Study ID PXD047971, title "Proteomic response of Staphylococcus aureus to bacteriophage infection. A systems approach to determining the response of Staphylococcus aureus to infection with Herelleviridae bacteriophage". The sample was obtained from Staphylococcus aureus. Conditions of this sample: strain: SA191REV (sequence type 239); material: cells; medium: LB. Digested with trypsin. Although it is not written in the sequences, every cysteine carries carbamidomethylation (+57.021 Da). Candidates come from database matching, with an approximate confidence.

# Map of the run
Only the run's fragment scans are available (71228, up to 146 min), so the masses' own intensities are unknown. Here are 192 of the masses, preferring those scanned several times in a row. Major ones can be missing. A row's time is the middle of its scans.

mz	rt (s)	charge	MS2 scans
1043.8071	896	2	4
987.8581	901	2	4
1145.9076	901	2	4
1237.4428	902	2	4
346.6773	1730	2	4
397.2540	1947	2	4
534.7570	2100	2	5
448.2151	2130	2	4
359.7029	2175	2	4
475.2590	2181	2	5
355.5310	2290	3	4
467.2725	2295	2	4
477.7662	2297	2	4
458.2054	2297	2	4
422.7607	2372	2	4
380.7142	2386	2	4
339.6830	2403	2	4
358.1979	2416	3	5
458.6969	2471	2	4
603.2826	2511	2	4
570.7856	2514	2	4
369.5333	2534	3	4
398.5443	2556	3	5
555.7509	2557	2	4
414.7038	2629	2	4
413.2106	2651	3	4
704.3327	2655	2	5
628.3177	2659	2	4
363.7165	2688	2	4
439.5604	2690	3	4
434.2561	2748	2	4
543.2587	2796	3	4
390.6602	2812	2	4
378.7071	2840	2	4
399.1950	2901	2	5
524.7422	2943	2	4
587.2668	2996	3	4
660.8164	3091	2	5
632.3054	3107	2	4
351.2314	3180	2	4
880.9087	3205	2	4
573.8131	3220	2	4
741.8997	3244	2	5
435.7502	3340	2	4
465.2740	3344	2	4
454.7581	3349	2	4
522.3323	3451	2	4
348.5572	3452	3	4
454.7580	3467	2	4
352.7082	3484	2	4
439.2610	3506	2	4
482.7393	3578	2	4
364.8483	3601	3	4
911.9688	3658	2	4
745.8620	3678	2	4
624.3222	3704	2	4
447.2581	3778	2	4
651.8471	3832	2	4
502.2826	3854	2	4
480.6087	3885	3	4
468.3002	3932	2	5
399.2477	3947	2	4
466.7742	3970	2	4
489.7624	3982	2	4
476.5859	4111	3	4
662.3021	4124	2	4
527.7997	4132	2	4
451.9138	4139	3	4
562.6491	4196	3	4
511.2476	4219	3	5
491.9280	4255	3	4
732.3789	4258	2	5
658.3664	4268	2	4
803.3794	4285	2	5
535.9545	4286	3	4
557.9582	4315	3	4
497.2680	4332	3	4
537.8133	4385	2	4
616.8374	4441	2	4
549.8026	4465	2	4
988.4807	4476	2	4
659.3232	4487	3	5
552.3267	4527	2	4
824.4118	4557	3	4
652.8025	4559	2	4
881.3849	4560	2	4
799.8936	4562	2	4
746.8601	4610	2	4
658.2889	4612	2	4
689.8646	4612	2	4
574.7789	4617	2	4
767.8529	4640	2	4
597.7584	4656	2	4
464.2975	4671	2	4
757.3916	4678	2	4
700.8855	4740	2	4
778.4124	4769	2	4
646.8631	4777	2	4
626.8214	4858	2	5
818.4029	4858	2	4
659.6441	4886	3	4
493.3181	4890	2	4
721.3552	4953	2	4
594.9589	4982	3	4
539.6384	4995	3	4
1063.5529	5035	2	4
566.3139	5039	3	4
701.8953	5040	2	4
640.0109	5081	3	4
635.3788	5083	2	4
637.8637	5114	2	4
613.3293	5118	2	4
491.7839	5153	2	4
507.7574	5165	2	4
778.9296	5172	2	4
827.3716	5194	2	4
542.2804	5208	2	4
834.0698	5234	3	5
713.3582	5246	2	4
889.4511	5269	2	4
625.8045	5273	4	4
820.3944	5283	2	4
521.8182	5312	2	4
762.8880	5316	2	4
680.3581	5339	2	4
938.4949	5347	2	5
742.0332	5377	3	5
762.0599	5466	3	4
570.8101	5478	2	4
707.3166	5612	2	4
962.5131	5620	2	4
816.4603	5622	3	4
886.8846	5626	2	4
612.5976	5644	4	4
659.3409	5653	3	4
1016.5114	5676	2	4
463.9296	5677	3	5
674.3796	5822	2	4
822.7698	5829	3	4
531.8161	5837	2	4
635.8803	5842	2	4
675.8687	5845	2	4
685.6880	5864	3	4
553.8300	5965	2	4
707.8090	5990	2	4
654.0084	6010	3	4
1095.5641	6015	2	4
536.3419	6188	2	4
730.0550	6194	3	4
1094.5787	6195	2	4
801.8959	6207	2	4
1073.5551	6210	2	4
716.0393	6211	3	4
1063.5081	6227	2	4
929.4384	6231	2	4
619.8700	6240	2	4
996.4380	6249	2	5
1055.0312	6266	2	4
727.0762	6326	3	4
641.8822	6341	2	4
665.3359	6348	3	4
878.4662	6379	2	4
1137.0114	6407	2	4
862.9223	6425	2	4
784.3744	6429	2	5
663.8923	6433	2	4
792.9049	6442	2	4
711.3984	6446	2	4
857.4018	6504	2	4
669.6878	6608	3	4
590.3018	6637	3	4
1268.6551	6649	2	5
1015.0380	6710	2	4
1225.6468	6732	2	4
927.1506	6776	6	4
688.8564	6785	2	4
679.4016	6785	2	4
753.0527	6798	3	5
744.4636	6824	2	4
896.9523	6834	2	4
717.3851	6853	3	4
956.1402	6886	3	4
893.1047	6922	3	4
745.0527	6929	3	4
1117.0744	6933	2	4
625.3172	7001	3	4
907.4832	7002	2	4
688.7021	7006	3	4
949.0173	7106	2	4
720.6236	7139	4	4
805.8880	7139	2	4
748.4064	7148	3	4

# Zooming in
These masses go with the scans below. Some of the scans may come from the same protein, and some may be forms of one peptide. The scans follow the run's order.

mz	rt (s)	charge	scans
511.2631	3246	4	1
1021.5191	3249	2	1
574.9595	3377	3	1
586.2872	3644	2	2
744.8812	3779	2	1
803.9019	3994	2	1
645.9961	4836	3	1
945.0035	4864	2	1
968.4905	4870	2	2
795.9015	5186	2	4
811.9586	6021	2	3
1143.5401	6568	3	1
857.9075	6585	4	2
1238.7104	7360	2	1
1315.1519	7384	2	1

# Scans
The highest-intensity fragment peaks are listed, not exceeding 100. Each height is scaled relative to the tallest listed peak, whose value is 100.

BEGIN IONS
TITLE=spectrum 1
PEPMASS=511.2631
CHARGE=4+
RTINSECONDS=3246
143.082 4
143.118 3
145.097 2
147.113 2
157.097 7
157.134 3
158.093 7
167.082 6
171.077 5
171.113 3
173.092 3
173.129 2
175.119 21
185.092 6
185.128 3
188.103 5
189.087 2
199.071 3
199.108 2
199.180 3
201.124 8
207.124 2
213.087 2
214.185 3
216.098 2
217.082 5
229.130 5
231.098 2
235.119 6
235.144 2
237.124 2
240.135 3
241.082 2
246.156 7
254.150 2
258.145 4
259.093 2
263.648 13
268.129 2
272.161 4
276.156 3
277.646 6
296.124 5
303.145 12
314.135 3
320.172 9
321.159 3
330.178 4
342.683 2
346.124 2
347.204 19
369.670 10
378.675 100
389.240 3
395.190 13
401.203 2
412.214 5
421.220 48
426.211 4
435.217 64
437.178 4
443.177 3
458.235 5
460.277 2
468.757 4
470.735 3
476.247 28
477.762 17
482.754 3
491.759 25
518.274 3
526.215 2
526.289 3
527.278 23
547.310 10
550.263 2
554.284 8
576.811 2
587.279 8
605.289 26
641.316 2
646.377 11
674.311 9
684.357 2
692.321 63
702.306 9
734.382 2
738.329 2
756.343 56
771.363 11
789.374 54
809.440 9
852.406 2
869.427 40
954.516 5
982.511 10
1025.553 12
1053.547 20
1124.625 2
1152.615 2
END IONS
Candidate sequences:
1. YRPHSDIIAVTPSEETAR: 99%
Fragment ions:
| m/z | ion |
|---|---|
| 143.12 | int(AV-CO) |
| 145.10 | int(TA-CO) |
| 157.10 | int(PS-CO) |
| 157.13 | int(IA-CO) |
| 158.09 | y1-NH3 |
| 167.08 | int(PS-H2O) |
| 171.11 | int(AV) |
| 173.09 | int(TA) |
| 173.13 | int(VT-CO) |
| 175.12 | y1 |
| 185.09 | int(PS) |
| 185.13 | int(IA) |
| 189.09 | int(SE-CO) |
| 199.07 | int(SE-H2O) |
| 199.11 | int(TP) |
| 201.12 | int(VT) |
| 207.12 | int(PH-CO) |
| 213.09 | int(ET-H2O) |
| 217.08 | int(SE) |
| 229.13 | y2-NH3 |
| 231.10 | int(ET) |
| 235.12 | int(PH) |
| 241.08 | int(EE-H2O) |
| 246.16 | y2 |
| 254.15 | int(AVT-H2O) |
| 259.09 | int(EE) |
| 272.16 | int(AVT) |
| 277.65 | b4^2 |
| 296.12 | int(PSE-H2O) |
| 303.15 | y5^2 |
| 314.14 | int(PSE) |
| 320.17 | b2 |
| 321.16 | b5^2 |
| 330.18 | y3-NH3 |
| 346.12 | int(SEE) |
| 347.20 | y3 |
| 369.67 | b6-H2O^2 |
| 378.68 | b6^2 |
| 395.19 | y7^2 |
| 426.21 | b7-H2O^2 |
| 435.22 | b7^2 |
| 437.18 | int(PHSD) |
| 443.18 | int(PSEE) |
| 458.24 | y4-H2O |
| 476.25 | y4 |
| 482.75 | b8-H2O^2 |
| 491.76 | b8^2 |
| 518.27 | b9-H2O^2 |
| 526.29 | a4 |
| 527.28 | b9^2 |
| 550.26 | int(PHSDI) |
| 554.28 | b4 |
| 576.81 | b10^2 |
| 587.28 | y5-H2O |
| 605.29 | y5 |
| 641.32 | b5 |
| 674.31 | y6-H2O |
| 692.32 | y6 |
| 738.33 | b6-H2O |
| 756.34 | b6 |
| 771.36 | y7-H2O |
| 789.37 | y7 |
| 852.41 | b7-NH3 |
| 869.43 | b7 |
| 954.52 | a8 |
| 982.51 | b8 |
| 1025.55 | a9 |
| 1053.55 | b9 |
| 1124.63 | a10 |
| 1152.62 | b10 |

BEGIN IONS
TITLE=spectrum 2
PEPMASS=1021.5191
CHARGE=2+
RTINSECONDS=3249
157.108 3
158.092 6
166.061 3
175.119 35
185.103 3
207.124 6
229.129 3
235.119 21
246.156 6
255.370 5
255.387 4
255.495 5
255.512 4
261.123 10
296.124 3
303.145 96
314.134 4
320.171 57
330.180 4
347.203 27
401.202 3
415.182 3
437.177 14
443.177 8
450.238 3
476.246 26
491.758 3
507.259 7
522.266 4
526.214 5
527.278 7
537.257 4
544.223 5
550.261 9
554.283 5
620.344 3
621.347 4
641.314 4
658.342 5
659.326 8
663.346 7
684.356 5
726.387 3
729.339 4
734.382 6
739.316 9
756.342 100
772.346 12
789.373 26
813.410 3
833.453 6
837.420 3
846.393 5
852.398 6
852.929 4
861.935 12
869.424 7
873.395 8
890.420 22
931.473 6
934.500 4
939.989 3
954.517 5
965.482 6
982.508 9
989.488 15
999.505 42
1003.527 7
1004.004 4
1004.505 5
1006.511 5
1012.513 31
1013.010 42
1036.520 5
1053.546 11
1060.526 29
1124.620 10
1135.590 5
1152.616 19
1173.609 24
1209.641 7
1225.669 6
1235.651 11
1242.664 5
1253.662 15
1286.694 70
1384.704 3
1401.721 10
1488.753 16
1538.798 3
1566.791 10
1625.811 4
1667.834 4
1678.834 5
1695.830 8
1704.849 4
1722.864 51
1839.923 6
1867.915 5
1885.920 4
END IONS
The same neutral mass as scan 1, in a different charge state and at about the same time. The peaks in common include scan 1's b9, b9^2, b10, y1, y2, y3, y4 and y7.
Candidate sequences:
1. YRPHSDIIAVTPSEETAR: 99%
Fragment ions:
| m/z | ion |
|---|---|
| 157.11 | y1-H2O |
| 158.09 | y1-NH3 |
| 175.12 | y1 |
| 207.12 | int(PH-CO) |
| 229.13 | y2-NH3 |
| 235.12 | int(PH) |
| 246.16 | y2 |
| 296.12 | int(PSE-H2O) |
| 303.15 | b2-NH3 |
| 314.13 | int(PSE) |
| 320.17 | b2 |
| 330.18 | y3-NH3 |
| 347.20 | y3 |
| 415.18 | int(TPSE) |
| 437.18 | int(PHSD) |
| 443.18 | int(PSEE) |
| 476.25 | y4 |
| 527.28 | b9^2 |
| 537.26 | b4-NH3 |
| 544.22 | int(PSEET) |
| 550.26 | int(PHSDI) |
| 554.28 | b4 |
| 641.31 | b5 |
| 663.35 | int(PHSDII) |
| 739.32 | b6-NH3 |
| 756.34 | b6 |
| 772.35 | y7-NH3 |
| 789.37 | y7 |
| 813.41 | y15^2 |
| 852.40 | b7-NH3 |
| 852.93 | y16-H2O^2 |
| 861.94 | y16^2 |
| 869.42 | b7 |
| 873.40 | y8-NH3 |
| 890.42 | y8 |
| 931.47 | y17-NH3^2 |
| 939.99 | y17^2 |
| 954.52 | a8 |
| 965.48 | b8-NH3 |
| 982.51 | b8 |
| 989.49 | y9 |
| 1012.51 | p-H2O^2 |
| 1013.01 | p-NH3^2 |
| 1036.52 | b9-NH3 |
| 1053.55 | b9 |
| 1060.53 | y10 |
| 1124.62 | a10 |
| 1135.59 | b10-NH3 |
| 1152.62 | b10 |
| 1173.61 | y11 |
| 1225.67 | a11 |
| 1235.65 | b11-H2O |
| 1253.66 | b11 |
| 1286.69 | y12 |
| 1384.70 | y13-NH3 |
| 1401.72 | y13 |
| 1488.75 | y14 |
| 1538.80 | a14 |
| 1566.79 | b14 |
| 1625.81 | y15 |
| 1667.83 | a15 |
| 1695.83 | b15 |
| 1704.85 | y16-H2O |
| 1722.86 | y16 |
| 1839.92 | a17 |
| 1867.92 | b17 |

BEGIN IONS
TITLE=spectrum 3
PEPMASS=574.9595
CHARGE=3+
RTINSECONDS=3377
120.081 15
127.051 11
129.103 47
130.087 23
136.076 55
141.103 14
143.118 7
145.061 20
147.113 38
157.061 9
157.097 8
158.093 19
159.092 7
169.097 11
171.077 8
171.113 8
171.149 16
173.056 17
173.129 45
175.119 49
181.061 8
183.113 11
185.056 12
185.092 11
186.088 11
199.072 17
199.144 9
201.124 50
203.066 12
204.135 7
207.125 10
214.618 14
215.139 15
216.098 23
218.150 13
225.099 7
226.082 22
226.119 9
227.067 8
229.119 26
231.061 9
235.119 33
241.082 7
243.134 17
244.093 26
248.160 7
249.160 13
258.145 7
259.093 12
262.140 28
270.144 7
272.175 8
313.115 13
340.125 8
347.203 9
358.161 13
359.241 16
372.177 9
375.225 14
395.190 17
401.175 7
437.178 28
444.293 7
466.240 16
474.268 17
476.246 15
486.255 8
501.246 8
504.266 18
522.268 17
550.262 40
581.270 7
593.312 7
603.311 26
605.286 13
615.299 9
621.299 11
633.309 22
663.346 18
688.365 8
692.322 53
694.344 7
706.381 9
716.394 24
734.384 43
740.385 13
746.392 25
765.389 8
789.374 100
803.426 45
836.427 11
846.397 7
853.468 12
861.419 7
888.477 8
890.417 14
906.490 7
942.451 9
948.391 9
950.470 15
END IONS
Relative to scan 1, this peptide measures about 319.17 Da lighter. Shared peaks include that scan's y1, y3, y4, y5, y6, y7 and y7^2. Moved by the same mass: scan 1's b4 to 235.12 (b2 here), b6 to 437.18 (b4 here), b7 to 550.26 (b5 here), b8 to 663.35 (b6 here), b9 to 734.38 (b7 here).
Candidate sequences:
1. PHSDIIAVTPSEETAR: 99%
Fragment ions:
| m/z | ion |
|---|---|
| 158.09 | y1-NH3 |
| 175.12 | y1 |
| 207.13 | a2 |
| 235.12 | b2 |
| 340.13 | int(HSD) |
| 347.20 | y3 |
| 395.19 | y7^2 |
| 437.18 | b4 |
| 476.25 | y4 |
| 522.27 | a5 |
| 550.26 | b5 |
| 605.29 | y5 |
| 663.35 | b6 |
| 692.32 | y6 |
| 734.38 | b7 |
| 789.37 | y7 |
| 890.42 | y8 |

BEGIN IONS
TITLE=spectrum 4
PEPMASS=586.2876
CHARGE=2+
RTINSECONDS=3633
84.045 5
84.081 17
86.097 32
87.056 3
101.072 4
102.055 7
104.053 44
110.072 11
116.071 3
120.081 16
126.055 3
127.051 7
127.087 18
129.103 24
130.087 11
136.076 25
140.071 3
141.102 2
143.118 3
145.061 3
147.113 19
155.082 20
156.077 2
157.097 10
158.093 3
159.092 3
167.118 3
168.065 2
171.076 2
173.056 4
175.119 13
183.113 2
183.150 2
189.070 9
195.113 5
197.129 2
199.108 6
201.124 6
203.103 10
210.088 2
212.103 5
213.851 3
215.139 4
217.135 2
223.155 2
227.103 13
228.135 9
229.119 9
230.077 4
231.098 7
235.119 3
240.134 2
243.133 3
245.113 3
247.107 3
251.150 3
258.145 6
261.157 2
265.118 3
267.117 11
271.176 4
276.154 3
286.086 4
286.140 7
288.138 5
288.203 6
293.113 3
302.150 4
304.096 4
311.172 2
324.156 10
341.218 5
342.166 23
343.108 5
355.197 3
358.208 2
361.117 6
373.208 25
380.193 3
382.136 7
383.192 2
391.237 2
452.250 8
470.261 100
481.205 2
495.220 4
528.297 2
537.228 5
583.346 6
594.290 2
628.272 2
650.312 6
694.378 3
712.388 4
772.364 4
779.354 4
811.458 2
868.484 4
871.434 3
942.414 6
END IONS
Candidate sequences:
1. GDMGVEIPPEK: 99%
Fragment ions:
| m/z | ion |
|---|---|
| 84.05 | E-H2O immonium |
| 84.08 | K-NH3 immonium |
| 86.10 | L/I immonium |
| 102.06 | E immonium |
| 104.05 | M immonium |
| 129.10 | y1-H2O |
| 130.09 | y1-NH3 |
| 145.06 | a2 |
| 147.11 | y1 |
| 173.06 | b2 |
| 258.15 | y2-H2O |
| 276.15 | y2 |
| 286.09 | b3-H2O |
| 286.14 | int(GVE) |
| 288.14 | int(MGV) |
| 304.10 | b3 |
| 324.16 | int(PPE) |
| 343.11 | b4-H2O |
| 355.20 | y3-H2O |
| 361.12 | b4 |
| 373.21 | y3 |
| 452.25 | y4-H2O |
| 470.26 | y4 |
| 583.35 | y5 |
| 694.38 | y6-H2O |
| 712.39 | y6 |
| 811.46 | y7 |
| 868.48 | y8 |
Apparently also in the isolation window: GPFVDEHLMK (2+), giving b2 155.08, b3 302.15, y3 391.24, y4 528.30, y6 772.36, y7 871.43

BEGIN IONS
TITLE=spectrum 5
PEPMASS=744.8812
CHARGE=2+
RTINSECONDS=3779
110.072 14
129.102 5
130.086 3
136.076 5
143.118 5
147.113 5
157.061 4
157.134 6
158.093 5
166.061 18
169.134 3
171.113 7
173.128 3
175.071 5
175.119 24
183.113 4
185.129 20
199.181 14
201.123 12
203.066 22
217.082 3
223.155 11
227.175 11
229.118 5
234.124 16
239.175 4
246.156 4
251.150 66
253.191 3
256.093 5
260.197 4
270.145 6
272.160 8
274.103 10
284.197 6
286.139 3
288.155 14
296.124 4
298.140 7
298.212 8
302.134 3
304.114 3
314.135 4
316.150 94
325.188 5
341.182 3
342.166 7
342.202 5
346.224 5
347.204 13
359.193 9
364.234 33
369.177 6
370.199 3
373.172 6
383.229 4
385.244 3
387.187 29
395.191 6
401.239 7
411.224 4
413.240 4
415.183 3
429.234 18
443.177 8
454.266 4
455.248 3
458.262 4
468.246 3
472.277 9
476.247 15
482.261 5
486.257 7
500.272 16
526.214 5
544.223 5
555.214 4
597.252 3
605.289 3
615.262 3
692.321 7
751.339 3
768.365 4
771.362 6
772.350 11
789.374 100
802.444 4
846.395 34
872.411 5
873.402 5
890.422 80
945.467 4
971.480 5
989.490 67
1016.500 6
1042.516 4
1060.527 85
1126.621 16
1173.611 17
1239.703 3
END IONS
Relative to scan 3, this peptide measures about 234.11 Da lighter. Shared peaks include scan 3's y1, y3, y4, y5, y6, y7, y7^2 and y8. Shifted by that mass: that scan's b4 to 203.07 (b2 here), b5 to 316.15 (b3 here), b6 to 429.23 (b4 here), b7 to 500.27 (b5 here).
Candidate sequences:
1. SDIIAVTPSEETAR: 99%
Fragment ions:
| m/z | ion |
|---|---|
| 143.12 | int(AV-CO) |
| 157.13 | int(IA-CO) |
| 158.09 | y1-NH3 |
| 171.11 | int(AV) |
| 173.13 | int(VT-CO) |
| 175.07 | a2 |
| 175.12 | y1 |
| 183.11 | int(VT-H2O) |
| 185.13 | int(IA) |
| 199.18 | int(II-CO) |
| 201.12 | int(VT) |
| 203.07 | b2 |
| 217.08 | int(SE) |
| 227.18 | int(II) |
| 229.12 | int(DI) |
| 246.16 | y2 |
| 272.16 | int(AVT) |
| 284.20 | int(IAV) |
| 286.14 | int(TPS) |
| 288.16 | a3 |
| 296.12 | int(PSE-H2O) |
| 298.14 | b3-H2O |
| 298.21 | int(IIA) |
| 302.13 | int(ETA) |
| 314.14 | int(PSE) |
| 316.15 | b3 |
| 342.20 | int(DII) |
| 347.20 | y3 |
| 385.24 | int(IAVT) |
| 395.19 | y7^2 |
| 401.24 | a4 |
| 411.22 | b4-H2O |
| 413.24 | int(DIIA) |
| 415.18 | int(TPSE) |
| 429.23 | b4 |
| 443.18 | int(PSEE) |
| 472.28 | a5 |
| 476.25 | y4 |
| 482.26 | b5-H2O |
| 500.27 | b5 |
| 544.22 | int(PSEET) |
| 605.29 | y5 |
| 615.26 | int(PSEETA) |
| 692.32 | y6 |
| 771.36 | y7-H2O |
| 772.35 | y7-NH3 |
| 789.37 | y7 |
| 872.41 | y8-H2O |
| 873.40 | y8-NH3 |
| 890.42 | y8 |
| 971.48 | y9-H2O |
| 989.49 | y9 |
| 1042.52 | y10-H2O |
| 1060.53 | y10 |
| 1173.61 | y11 |

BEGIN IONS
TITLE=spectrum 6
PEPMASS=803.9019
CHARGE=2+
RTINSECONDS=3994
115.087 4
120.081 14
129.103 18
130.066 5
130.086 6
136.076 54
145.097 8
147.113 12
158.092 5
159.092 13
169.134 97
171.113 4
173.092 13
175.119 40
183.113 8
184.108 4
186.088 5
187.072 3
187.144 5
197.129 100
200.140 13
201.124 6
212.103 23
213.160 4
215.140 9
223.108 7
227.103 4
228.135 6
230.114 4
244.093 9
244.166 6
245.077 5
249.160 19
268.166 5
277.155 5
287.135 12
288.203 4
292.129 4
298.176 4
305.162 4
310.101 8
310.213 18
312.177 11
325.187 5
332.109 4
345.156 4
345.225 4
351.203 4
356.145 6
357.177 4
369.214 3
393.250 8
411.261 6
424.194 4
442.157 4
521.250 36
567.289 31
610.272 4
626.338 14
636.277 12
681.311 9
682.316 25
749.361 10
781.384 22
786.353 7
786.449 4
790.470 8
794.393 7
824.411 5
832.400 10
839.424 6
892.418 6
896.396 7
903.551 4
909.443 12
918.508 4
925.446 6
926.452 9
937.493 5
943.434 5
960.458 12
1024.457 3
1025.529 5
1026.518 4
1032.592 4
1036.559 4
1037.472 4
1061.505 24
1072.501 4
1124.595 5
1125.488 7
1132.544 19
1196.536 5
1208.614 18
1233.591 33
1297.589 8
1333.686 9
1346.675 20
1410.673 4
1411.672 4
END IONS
Candidate sequences:
1. PVITATQM[Oxidation]LDSMQR: 99%
Fragment ions:
| m/z | ion |
|---|---|
| 158.09 | y1-NH3 |
| 169.13 | a2 |
| 175.12 | y1 |
| 197.13 | b2 |
| 310.21 | b3 |
| 393.25 | b4-H2O |
| 411.26 | b4 |
| 521.25 | y4 |
| 636.28 | y5 |
| 749.36 | y6 |
| 832.40 | y7-CH4SO |
| 896.40 | y7 |
| 960.46 | y8-CH4SO |
| 1024.46 | y8 |
| 1061.51 | y9-CH4SO |
| 1132.54 | y10-CH4SO |
| 1196.54 | y10 |
| 1233.59 | y11-CH4SO |
| 1297.59 | y11 |
| 1346.68 | y12-CH4SO |
| 1410.67 | y12 |
| 1411.67 | y12+i |

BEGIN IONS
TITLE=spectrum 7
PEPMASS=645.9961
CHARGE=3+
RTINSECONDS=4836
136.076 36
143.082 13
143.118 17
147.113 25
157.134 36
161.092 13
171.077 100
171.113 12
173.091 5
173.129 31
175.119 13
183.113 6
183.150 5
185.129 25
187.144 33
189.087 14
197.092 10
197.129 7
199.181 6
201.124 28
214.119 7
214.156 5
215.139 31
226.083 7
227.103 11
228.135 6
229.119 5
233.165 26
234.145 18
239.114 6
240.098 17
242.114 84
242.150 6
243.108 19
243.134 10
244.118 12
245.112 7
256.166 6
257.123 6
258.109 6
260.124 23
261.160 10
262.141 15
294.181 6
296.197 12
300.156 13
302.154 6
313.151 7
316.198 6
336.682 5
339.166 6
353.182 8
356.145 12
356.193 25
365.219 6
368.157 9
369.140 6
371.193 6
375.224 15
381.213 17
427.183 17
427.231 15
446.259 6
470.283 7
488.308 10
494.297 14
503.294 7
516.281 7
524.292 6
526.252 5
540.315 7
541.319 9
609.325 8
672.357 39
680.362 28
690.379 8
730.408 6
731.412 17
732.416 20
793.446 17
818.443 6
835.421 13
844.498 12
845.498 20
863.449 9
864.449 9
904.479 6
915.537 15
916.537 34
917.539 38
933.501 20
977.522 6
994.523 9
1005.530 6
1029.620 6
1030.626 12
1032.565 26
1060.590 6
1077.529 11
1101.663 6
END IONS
Candidate sequences:
1. AVMLSGETAAGLYPEEAVK: 85%
Fragment ions:
| m/z | ion |
|---|---|
| 136.08 | Y immonium |
| 143.12 | a2 |
| 147.11 | y1 |
| 171.11 | b2 |
| 302.15 | b3 |
| 336.68 | y6^2 |
| 446.26 | y4 |
| 672.36 | y6 |
| 835.42 | y7 |
| 1005.53 | y9 |

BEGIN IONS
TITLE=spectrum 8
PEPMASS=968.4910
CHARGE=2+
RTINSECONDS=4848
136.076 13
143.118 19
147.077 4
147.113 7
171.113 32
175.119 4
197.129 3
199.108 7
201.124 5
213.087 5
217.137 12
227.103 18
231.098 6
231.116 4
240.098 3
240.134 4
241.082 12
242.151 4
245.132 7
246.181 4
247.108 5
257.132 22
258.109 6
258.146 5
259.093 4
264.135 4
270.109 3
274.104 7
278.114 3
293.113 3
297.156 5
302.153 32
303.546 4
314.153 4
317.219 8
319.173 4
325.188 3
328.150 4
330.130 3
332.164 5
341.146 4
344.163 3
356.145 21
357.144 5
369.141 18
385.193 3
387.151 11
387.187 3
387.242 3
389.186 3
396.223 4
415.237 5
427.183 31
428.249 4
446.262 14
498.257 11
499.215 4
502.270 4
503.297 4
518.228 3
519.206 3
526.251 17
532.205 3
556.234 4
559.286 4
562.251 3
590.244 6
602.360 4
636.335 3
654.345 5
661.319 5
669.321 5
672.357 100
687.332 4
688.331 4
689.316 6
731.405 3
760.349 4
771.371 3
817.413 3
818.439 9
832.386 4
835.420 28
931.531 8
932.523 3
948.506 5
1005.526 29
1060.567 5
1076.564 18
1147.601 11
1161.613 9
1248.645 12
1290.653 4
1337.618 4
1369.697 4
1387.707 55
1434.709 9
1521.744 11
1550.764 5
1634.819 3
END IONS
The same neutral mass as scan 7, at another charge and at about the same time. The peaks in common include scan 7's b2, b3, y1, y4, y6, y7 and y9.
Candidate sequences:
1. AVMLSGETAAGLYPEEAVK: 99%
Fragment ions:
| m/z | ion |
|---|---|
| 136.08 | Y immonium |
| 143.12 | a2 |
| 147.11 | y1 |
| 171.11 | b2 |
| 199.11 | int(PE-CO) |
| 201.12 | int(LS) |
| 213.09 | int(ET-H2O) |
| 217.14 | int(ML-CO) |
| 227.10 | int(PE) |
| 231.10 | int(ET) |
| 231.12 | int(VM) |
| 240.13 | int(LSG-H2O) |
| 241.08 | int(EE-H2O) |
| 242.15 | int(AGL) |
| 245.13 | int(ML) |
| 246.18 | y2 |
| 258.15 | int(LSG) |
| 259.09 | int(EE) |
| 274.10 | int(SGE) |
| 302.15 | b3 |
| 314.15 | int(MLS-H2O) |
| 317.22 | y3 |
| 330.13 | int(EEA) |
| 332.16 | int(MLS) |
| 356.15 | int(PEE) |
| 387.19 | int(LSGE) |
| 387.24 | a4 |
| 389.19 | int(MLSG) |
| 415.24 | b4 |
| 427.18 | int(PEEA) |
| 428.25 | y4-H2O |
| 446.26 | y4 |
| 502.27 | b5 |
| 519.21 | int(YPEE) |
| 526.25 | int(PEEAV) |
| 559.29 | b6 |
| 654.35 | y6-H2O |
| 672.36 | y6 |
| 688.33 | b7 |
| 771.37 | b8-H2O |
| 817.41 | y7-H2O |
| 835.42 | y7 |
| 948.51 | y8 |
| 1005.53 | y9 |
| 1076.56 | y10 |
| 1147.60 | y11 |
| 1248.65 | y12 |
| 1434.71 | y14 |
| 1521.74 | y15 |
| 1634.82 | y16 |

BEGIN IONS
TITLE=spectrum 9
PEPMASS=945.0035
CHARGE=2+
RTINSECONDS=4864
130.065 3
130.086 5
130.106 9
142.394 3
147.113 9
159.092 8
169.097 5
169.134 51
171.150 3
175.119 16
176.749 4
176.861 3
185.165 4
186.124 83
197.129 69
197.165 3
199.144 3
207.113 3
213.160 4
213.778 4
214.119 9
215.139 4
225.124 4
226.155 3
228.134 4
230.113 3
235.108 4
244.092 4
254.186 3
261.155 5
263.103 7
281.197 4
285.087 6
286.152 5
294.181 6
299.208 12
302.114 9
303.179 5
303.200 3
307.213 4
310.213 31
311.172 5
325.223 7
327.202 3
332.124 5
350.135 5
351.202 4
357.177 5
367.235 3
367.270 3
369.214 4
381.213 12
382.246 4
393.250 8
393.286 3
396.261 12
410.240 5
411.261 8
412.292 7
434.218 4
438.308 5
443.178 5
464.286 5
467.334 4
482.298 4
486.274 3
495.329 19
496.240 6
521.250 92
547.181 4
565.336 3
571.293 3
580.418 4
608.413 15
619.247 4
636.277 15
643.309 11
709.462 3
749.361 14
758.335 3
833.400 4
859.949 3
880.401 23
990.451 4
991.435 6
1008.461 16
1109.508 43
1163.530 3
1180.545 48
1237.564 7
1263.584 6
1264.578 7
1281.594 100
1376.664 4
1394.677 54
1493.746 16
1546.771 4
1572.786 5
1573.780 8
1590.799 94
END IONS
Against scan 6, this peptide measures about 282.20 Da heavier. The peaks in common include scan 6's y1, y4, y5 and y6.
Candidate sequences:
1. LGKPVITATQMLDSMQR: 99%
Fragment ions:
| m/z | ion |
|---|---|
| 169.13 | int(PV-CO) |
| 175.12 | y1 |
| 185.17 | int(VI-CO) |
| 186.12 | int(GK) |
| 197.13 | int(PV) |
| 213.16 | int(VI) |
| 215.14 | int(IT) |
| 226.16 | int(KP) |
| 230.11 | int(TQ) |
| 281.20 | b3-H2O |
| 286.15 | y2-NH3 |
| 299.21 | b3 |
| 303.18 | y2 |
| 310.21 | int(PVI) |
| 325.22 | int(KPV) |
| 382.25 | int(GKPV) |
| 396.26 | b4 |
| 411.26 | int(PVIT) |
| 434.22 | y3 |
| 438.31 | int(KPVI) |
| 467.33 | a5 |
| 482.30 | int(PVITA) |
| 495.33 | b5 |
| 521.25 | y4 |
| 580.42 | a6 |
| 608.41 | b6 |
| 619.25 | y5-NH3 |
| 636.28 | y5 |
| 709.46 | b7 |
| 749.36 | y6 |
| 859.95 | y15^2 |
| 880.40 | y7 |
| 990.45 | y8-H2O |
| 991.44 | y8-NH3 |
| 1008.46 | y8 |
| 1109.51 | y9 |
| 1180.55 | y10 |
| 1263.58 | y11-H2O |
| 1264.58 | y11-NH3 |
| 1281.59 | y11 |
| 1376.66 | y12-H2O |
| 1394.68 | y12 |
| 1493.75 | y13 |
| 1572.79 | y14-H2O |
| 1573.78 | y14-NH3 |
| 1590.80 | y14 |

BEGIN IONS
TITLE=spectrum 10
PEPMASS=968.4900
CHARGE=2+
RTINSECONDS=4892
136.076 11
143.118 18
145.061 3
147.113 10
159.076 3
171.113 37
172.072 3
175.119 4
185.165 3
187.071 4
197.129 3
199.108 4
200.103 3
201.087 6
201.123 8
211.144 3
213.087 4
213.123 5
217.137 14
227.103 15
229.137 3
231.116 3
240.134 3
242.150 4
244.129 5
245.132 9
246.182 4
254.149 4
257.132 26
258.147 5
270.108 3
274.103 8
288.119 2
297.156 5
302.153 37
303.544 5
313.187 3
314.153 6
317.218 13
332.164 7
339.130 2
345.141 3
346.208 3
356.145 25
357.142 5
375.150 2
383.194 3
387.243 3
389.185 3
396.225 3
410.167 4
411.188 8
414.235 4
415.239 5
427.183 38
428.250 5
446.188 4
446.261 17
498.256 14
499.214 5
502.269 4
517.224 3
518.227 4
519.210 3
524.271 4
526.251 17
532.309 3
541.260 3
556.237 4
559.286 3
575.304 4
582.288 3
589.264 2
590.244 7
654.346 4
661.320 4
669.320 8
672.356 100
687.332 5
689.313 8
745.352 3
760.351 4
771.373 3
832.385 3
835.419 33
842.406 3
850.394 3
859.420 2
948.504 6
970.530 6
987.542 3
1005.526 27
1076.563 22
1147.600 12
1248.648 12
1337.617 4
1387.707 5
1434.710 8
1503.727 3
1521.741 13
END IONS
The same neutral mass as scan 7, in a different charge state. The peaks in common include scan 7's b2, b3, y1, y4, y6, y7 and y9.
Candidate sequences:
1. AVMLSGETAAGLYPEEAVK: 99%
Fragment ions:
| m/z | ion |
|---|---|
| 136.08 | Y immonium |
| 143.12 | a2 |
| 145.06 | int(SG) |
| 147.11 | y1 |
| 159.08 | int(GE-CO) |
| 171.11 | b2 |
| 187.07 | int(GE) |
| 199.11 | int(PE-CO) |
| 200.10 | int(AAG) |
| 201.09 | int(EA) |
| 201.12 | int(LS) |
| 217.14 | int(ML-CO) |
| 227.10 | int(PE) |
| 231.12 | int(VM) |
| 240.13 | int(LSG-H2O) |
| 242.15 | int(AGL) |
| 244.13 | int(TAA) |
| 245.13 | int(ML) |
| 246.18 | y2 |
| 258.15 | int(LSG) |
| 270.11 | int(GET-H2O) |
| 274.10 | int(SGE) |
| 288.12 | int(GET) |
| 302.15 | b3 |
| 313.19 | int(AAGL) |
| 314.15 | int(MLS-H2O) |
| 317.22 | y3 |
| 332.16 | int(MLS) |
| 356.15 | int(PEE) |
| 375.15 | int(SGET) |
| 387.24 | a4 |
| 389.19 | int(MLSG) |
| 415.24 | b4 |
| 427.18 | int(PEEA) |
| 428.25 | y4-H2O |
| 446.26 | y4 |
| 502.27 | b5 |
| 519.21 | int(YPEE) |
| 526.25 | int(PEEAV) |
| 559.29 | b6 |
| 575.30 | y5 |
| 654.35 | y6-H2O |
| 672.36 | y6 |
| 771.37 | b8-H2O |
| 835.42 | y7 |
| 842.41 | b9-H2O |
| 948.50 | y8 |
| 1005.53 | y9 |
| 1076.56 | y10 |
| 1147.60 | y11 |
| 1248.65 | y12 |
| 1434.71 | y14 |
| 1503.73 | y15-H2O |
| 1521.74 | y15 |

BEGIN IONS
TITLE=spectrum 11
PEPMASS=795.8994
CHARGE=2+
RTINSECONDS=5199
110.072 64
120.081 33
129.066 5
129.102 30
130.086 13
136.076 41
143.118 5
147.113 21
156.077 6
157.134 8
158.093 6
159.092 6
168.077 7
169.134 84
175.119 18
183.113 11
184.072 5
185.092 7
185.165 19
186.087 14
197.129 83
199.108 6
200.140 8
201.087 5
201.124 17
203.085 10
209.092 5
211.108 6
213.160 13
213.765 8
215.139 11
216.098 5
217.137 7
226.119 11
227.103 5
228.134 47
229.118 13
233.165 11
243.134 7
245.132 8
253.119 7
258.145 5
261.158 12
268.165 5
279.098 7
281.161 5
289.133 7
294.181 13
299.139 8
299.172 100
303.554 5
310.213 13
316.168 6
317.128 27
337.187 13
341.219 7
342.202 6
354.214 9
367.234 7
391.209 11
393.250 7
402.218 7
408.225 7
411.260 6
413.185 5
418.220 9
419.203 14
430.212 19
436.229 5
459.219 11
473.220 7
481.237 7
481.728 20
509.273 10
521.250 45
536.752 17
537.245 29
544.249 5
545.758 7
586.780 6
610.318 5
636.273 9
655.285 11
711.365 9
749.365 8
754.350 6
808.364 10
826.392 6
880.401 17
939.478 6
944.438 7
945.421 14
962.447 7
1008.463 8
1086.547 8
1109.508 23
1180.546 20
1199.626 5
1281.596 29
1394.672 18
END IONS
Compared with scan 6, the neutral mass is about 16.00 Da lighter. The peaks in common include that scan's b2, b3, b4, y1, y4, y5 and y6. Moved by the same mass: scan 6's y7 to 880.40, y8 to 1008.46, y10 to 1180.55, y11 to 1281.60, y12 to 1394.67.
Candidate sequences:
1. PVITATQMLDSMQR: 99%
Fragment ions:
| m/z | ion |
|---|---|
| 158.09 | y1-NH3 |
| 169.13 | a2 |
| 175.12 | y1 |
| 197.13 | b2 |
| 310.21 | b3 |
| 393.25 | b4-H2O |
| 411.26 | b4 |
| 521.25 | y4 |
| 636.27 | y5 |
| 749.37 | y6 |
| 880.40 | y7 |
| 1008.46 | y8 |
| 1109.51 | y9 |
| 1180.55 | y10 |
| 1281.60 | y11 |
| 1394.67 | y12 |

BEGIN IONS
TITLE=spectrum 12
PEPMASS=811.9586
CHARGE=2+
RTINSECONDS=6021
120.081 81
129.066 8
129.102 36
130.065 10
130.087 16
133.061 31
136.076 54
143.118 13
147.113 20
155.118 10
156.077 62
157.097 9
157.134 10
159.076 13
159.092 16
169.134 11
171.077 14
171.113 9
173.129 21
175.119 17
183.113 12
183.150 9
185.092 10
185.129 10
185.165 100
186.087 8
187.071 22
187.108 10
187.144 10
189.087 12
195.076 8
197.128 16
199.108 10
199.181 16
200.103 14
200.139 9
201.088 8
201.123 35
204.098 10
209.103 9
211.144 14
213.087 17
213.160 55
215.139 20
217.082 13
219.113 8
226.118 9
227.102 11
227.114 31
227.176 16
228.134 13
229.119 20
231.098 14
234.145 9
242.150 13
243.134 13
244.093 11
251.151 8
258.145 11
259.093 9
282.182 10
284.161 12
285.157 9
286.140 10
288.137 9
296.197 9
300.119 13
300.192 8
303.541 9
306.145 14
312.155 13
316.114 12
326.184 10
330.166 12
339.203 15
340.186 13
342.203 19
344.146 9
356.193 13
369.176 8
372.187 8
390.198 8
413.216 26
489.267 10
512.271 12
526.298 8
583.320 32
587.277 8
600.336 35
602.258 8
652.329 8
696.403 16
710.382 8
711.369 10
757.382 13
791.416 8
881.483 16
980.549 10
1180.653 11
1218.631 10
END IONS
Candidate sequences:
1. LVETSLVNAIGISVAH: 99%
Fragment ions:
| m/z | ion |
|---|---|
| 156.08 | y1 |
| 185.17 | a2 |
| 209.10 | y2-H2O |
| 213.16 | b2 |
| 227.11 | y2 |
| 242.15 | int(AIG) |
| 258.15 | int(GIS) |
| 282.18 | int(SLV-H2O) |
| 285.16 | int(VNA) |
| 300.19 | int(SLV) |
| 312.16 | int(VET-H2O) |
| 326.18 | y3 |
| 330.17 | int(VET) |
| 342.20 | b3 |
| 356.19 | int(NAIG) |
| 413.22 | y4 |
| 512.27 | b5-H2O |
| 526.30 | y5 |
| 583.32 | y6 |
| 696.40 | y7 |
| 881.48 | y9 |
| 980.55 | y10 |

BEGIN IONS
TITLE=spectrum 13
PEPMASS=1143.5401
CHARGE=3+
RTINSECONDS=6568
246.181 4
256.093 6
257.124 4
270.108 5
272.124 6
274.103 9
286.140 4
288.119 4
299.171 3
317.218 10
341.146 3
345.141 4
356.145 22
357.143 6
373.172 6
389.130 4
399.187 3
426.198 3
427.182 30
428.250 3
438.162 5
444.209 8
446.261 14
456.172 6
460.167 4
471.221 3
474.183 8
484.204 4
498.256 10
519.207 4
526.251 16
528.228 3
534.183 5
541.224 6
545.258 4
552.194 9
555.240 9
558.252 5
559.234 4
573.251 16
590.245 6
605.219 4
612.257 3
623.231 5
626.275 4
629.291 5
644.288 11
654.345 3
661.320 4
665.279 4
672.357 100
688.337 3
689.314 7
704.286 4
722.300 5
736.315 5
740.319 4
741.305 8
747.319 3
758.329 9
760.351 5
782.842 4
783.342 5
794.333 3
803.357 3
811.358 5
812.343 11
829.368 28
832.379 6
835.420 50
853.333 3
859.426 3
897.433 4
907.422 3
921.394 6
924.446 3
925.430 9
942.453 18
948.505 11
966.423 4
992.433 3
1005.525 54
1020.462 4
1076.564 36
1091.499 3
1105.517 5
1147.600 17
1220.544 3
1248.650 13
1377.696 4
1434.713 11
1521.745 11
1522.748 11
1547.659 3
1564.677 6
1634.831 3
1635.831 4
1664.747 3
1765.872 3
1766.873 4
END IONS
Compared with scan 8, the neutral mass is about 1492.63 Da heavier. Recurring here: that scan's y8, y9, y10, y11, y12, y14, y15 and y16.
Candidate sequences:
1. AEASDVANAIYDGTDAVMLSGETAAGLYPEEAVK: 99%
Fragment ions:
| m/z | ion |
|---|---|
| 246.18 | y2 |
| 256.09 | int(ASD-H2O) |
| 257.12 | int(ANA) |
| 270.11 | int(EAS-H2O) |
| 272.12 | b3 |
| 274.10 | int(ASD) |
| 286.14 | int(DVA) |
| 288.12 | int(EAS) |
| 299.17 | int(NAI) |
| 317.22 | y3 |
| 341.15 | b4-H2O |
| 345.14 | int(GTDA) |
| 356.15 | int(PEE) |
| 373.17 | int(ASDV) |
| 389.13 | int(DGTD) |
| 427.18 | int(PEEA) |
| 428.25 | y4-H2O |
| 446.26 | y4 |
| 456.17 | b5-H2O |
| 474.18 | b5 |
| 519.21 | int(YPEE) |
| 526.25 | int(PEEAV) |
| 545.26 | a6 |
| 555.24 | b6-H2O |
| 573.25 | b6 |
| 626.28 | b7-H2O |
| 644.29 | b7 |
| 654.35 | y6-H2O |
| 672.36 | y6 |
| 740.32 | b8-H2O |
| 741.31 | b8-NH3 |
| 758.33 | b8 |
| 811.36 | b9-H2O |
| 812.34 | b9-NH3 |
| 829.37 | b9 |
| 835.42 | y7 |
| 924.45 | b10-H2O |
| 925.43 | b10-NH3 |
| 942.45 | b10 |
| 948.51 | y8 |
| 1005.53 | y9 |
| 1076.56 | y10 |
| 1105.52 | b11 |
| 1147.60 | y11 |
| 1220.54 | b12 |
| 1248.65 | y12 |
| 1377.70 | y13 |
| 1434.71 | y14 |
| 1521.75 | y15 |
| 1522.75 | y15+i |
| 1547.66 | b16-NH3 |
| 1564.68 | b16 |
| 1634.83 | y16 |
| 1635.83 | y16+i |
| 1765.87 | y17 |
| 1766.87 | y17+i |

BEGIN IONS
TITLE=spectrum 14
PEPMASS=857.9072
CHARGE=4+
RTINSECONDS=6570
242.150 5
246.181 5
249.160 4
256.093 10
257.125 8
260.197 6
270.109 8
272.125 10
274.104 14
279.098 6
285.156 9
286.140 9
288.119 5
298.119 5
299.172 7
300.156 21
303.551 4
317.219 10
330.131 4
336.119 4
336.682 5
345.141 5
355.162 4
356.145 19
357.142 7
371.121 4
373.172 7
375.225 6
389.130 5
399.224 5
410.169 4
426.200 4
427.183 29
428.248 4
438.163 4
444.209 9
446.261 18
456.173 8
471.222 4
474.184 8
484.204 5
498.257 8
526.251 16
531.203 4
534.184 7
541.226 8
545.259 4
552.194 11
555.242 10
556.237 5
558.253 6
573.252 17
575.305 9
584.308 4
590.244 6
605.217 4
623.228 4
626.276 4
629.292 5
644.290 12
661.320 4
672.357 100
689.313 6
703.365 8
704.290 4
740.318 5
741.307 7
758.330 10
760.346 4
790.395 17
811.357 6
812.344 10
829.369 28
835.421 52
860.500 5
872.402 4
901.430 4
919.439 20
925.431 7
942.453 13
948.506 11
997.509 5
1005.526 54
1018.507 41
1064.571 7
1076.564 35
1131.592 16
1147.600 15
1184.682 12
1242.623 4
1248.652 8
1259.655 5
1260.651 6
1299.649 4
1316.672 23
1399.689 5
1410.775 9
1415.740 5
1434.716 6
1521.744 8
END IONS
The same neutral mass as scan 13, in a different charge state and at about the same time. Recurring here: that scan's y7, y8, y9, y10, y11, y12, y14 and y15.
Candidate sequences:
1. AEASDVANAIYDGTDAVMLSGETAAGLYPEEAVK: 99%
Fragment ions:
| m/z | ion |
|---|---|
| 242.15 | int(AGL) |
| 246.18 | y2 |
| 256.09 | int(ASD-H2O) |
| 257.13 | int(ANA) |
| 270.11 | int(EAS-H2O) |
| 272.13 | b3 |
| 274.10 | int(ASD) |
| 279.10 | int(YD) |
| 285.16 | int(VAN) |
| 286.14 | int(DVA) |
| 288.12 | int(EAS) |
| 299.17 | int(NAI) |
| 317.22 | y3 |
| 330.13 | int(EEA) |
| 336.12 | int(YDG) |
| 336.68 | y6^2 |
| 345.14 | int(GTDA) |
| 356.15 | int(PEE) |
| 373.17 | int(ASDV) |
| 389.13 | int(DGTD) |
| 427.18 | int(PEEA) |
| 428.25 | y4-H2O |
| 446.26 | y4 |
| 456.17 | b5-H2O |
| 474.18 | b5 |
| 526.25 | int(PEEAV) |
| 545.26 | a6 |
| 555.24 | b6-H2O |
| 573.25 | b6 |
| 575.31 | y5 |
| 626.28 | b7-H2O |
| 644.29 | b7 |
| 672.36 | y6 |
| 740.32 | b8-H2O |
| 741.31 | b8-NH3 |
| 758.33 | b8 |
| 811.36 | b9-H2O |
| 812.34 | b9-NH3 |
| 829.37 | b9 |
| 835.42 | y7 |
| 925.43 | b10-NH3 |
| 942.45 | b10 |
| 948.51 | y8 |
| 1005.53 | y9 |
| 1076.56 | y10 |
| 1147.60 | y11 |
| 1248.65 | y12 |
| 1434.72 | y14 |
| 1521.74 | y15 |
Apparently also in the isolation window: GLEVGQIVESGAEADIK (2+), giving y2 260.20, b3 300.16, y3 375.23, b4 399.22, b6 584.31, y7 703.37, y8 790.40, y9 919.44, y10 1018.51, y11 1131.59, y12 1259.66, y13 1316.67, y14 1415.74

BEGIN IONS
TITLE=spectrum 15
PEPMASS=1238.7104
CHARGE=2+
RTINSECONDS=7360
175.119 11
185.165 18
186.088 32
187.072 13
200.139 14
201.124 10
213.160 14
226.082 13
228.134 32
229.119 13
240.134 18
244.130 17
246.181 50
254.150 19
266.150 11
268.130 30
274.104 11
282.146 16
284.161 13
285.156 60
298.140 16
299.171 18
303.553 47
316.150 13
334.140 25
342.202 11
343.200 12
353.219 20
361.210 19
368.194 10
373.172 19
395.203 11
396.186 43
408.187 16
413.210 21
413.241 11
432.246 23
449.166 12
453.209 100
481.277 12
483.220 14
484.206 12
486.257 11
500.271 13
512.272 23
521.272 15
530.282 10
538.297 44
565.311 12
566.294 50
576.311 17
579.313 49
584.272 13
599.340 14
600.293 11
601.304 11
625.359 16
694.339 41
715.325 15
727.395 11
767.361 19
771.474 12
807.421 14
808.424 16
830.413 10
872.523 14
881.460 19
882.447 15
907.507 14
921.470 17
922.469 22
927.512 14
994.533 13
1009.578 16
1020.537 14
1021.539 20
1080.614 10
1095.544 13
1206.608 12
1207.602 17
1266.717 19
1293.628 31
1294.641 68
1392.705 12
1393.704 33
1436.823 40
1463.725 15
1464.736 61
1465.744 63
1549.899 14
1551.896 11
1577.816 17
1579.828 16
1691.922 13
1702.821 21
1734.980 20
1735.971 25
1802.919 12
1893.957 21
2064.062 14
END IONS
Relative to scan 12, the neutral mass is about 853.50 Da heavier. Shared peaks include that scan's b2 and b3. Moved by the same mass: that scan's y1 to 1009.58 (y9 here), y2 to 1080.61 (y10 here), y4 to 1266.72 (y12 here), y6 to 1436.82 (y14 here), y7 to 1549.90 (y15 here).
Candidate sequences:
1. LVETSLVNAIGISVAHTALNLNVK: 90%
Fragment ions:
| m/z | ion |
|---|---|
| 185.17 | a2 |
| 213.16 | b2 |
| 246.18 | y2 |
| 342.20 | b3 |
| 343.20 | y3-NH3 |
| 512.27 | b5-H2O |
| 530.28 | b5 |
| 625.36 | b6-H2O |
| 771.47 | y7 |
| 872.52 | y8 |
| 927.51 | b9 |
| 1009.58 | y9 |
| 1080.61 | y10 |
| 1266.72 | y12 |
| 1436.82 | y14 |
| 1549.90 | y15 |
| 1734.98 | y17 |
| 1735.97 | y17+i |
Apparently also in the isolation window: QGVQGISDLIAVSGEVNLDFADVK (2+), giving b2 186.09, b3 285.16, y3 361.21, y4 432.25, y5 579.31, y6 694.34, y7 807.42, y8 921.47, y9 1020.54, y11 1206.61, y12 1293.63, y13 1392.71

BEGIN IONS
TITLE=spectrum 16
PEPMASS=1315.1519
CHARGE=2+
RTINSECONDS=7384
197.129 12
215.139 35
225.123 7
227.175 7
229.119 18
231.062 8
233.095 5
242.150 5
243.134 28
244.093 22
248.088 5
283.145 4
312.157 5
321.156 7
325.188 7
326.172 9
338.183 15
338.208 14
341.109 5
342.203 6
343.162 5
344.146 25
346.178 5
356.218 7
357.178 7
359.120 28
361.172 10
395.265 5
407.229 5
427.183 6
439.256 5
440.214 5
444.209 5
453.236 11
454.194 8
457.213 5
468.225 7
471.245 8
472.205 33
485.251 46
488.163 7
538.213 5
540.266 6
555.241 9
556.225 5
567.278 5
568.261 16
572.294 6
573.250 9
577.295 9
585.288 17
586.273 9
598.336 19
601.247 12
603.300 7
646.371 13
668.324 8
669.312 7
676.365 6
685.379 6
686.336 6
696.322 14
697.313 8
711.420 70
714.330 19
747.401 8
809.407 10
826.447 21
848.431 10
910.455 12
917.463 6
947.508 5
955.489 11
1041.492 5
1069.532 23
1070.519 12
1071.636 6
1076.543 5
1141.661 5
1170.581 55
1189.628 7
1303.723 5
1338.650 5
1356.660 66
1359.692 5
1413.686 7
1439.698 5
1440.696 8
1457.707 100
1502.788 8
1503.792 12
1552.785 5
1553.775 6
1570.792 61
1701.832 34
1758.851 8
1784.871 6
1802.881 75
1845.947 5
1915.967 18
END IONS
Candidate sequences:
1. IENQEGIDN[Deamidated]IAEILEVSDGLMVAR: 65%
2. IENQ[Deamidated]EGIDNIAEILEVSDGLMVAR: 5%
Positional isomers that this scan does not fully resolve.
Fragment ions (first sequence):
| m/z | ion |
|---|---|
| 215.14 | a2 |
| 225.12 | b2-H2O |
| 243.13 | b2 |
| 357.18 | b3 |
| 646.37 | y6 |
| 848.43 | y8 |
| 947.51 | y9 |
| 1076.54 | y10 |
| 1189.63 | y11 |
| 1440.70 | b13 |
| 1502.79 | y14 |
| 1503.79 | y14+i |
| 1553.78 | b14 |
| 1845.95 | y17 |

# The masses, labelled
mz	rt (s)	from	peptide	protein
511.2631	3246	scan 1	YRPHSDIIAVTPSEETAR	pyk
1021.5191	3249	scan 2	YRPHSDIIAVTPSEETAR	pyk
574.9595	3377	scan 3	PHSDIIAVTPSEETAR	pyk
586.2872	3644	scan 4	GDMGVEIPPEK	pyk
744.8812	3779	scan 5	SDIIAVTPSEETAR	pyk
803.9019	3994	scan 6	PVITATQM[Oxidation]LDSMQR	pyk
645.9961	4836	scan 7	AVMLSGETAAGLYPEEAVK	pyk
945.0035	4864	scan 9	LGKPVITATQMLDSMQR	pyk
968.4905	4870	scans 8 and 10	AVMLSGETAAGLYPEEAVK	pyk
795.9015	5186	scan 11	PVITATQMLDSMQR	pyk
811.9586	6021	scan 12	LVETSLVNAIGISVAH	pyk
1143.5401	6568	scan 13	AEASDVANAIYDGTDAVMLSGETAAGLYPEEAVK	pyk
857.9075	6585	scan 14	AEASDVANAIYDGTDAVMLSGETAAGLYPEEAVK	pyk
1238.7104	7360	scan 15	LVETSLVNAIGISVAHTALNLNVK	pyk
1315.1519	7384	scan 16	IENQEGIDN[Deamidated]IAEILEVSDGLMVAR (uncertain)	pyk, if the peptide is right

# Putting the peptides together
- Scans 1, 2, 3, 4, 5, 6, 7, 8, 9, 10, 11, 12, 13, 14 and 15: 10 peptides of Pyruvate kinase (pyk, Q99TG5). These scans cover residues 244-254, 269-285, 292-325, 350-373 and 391-408 of its 585 residues. Scan 16 may belong here too.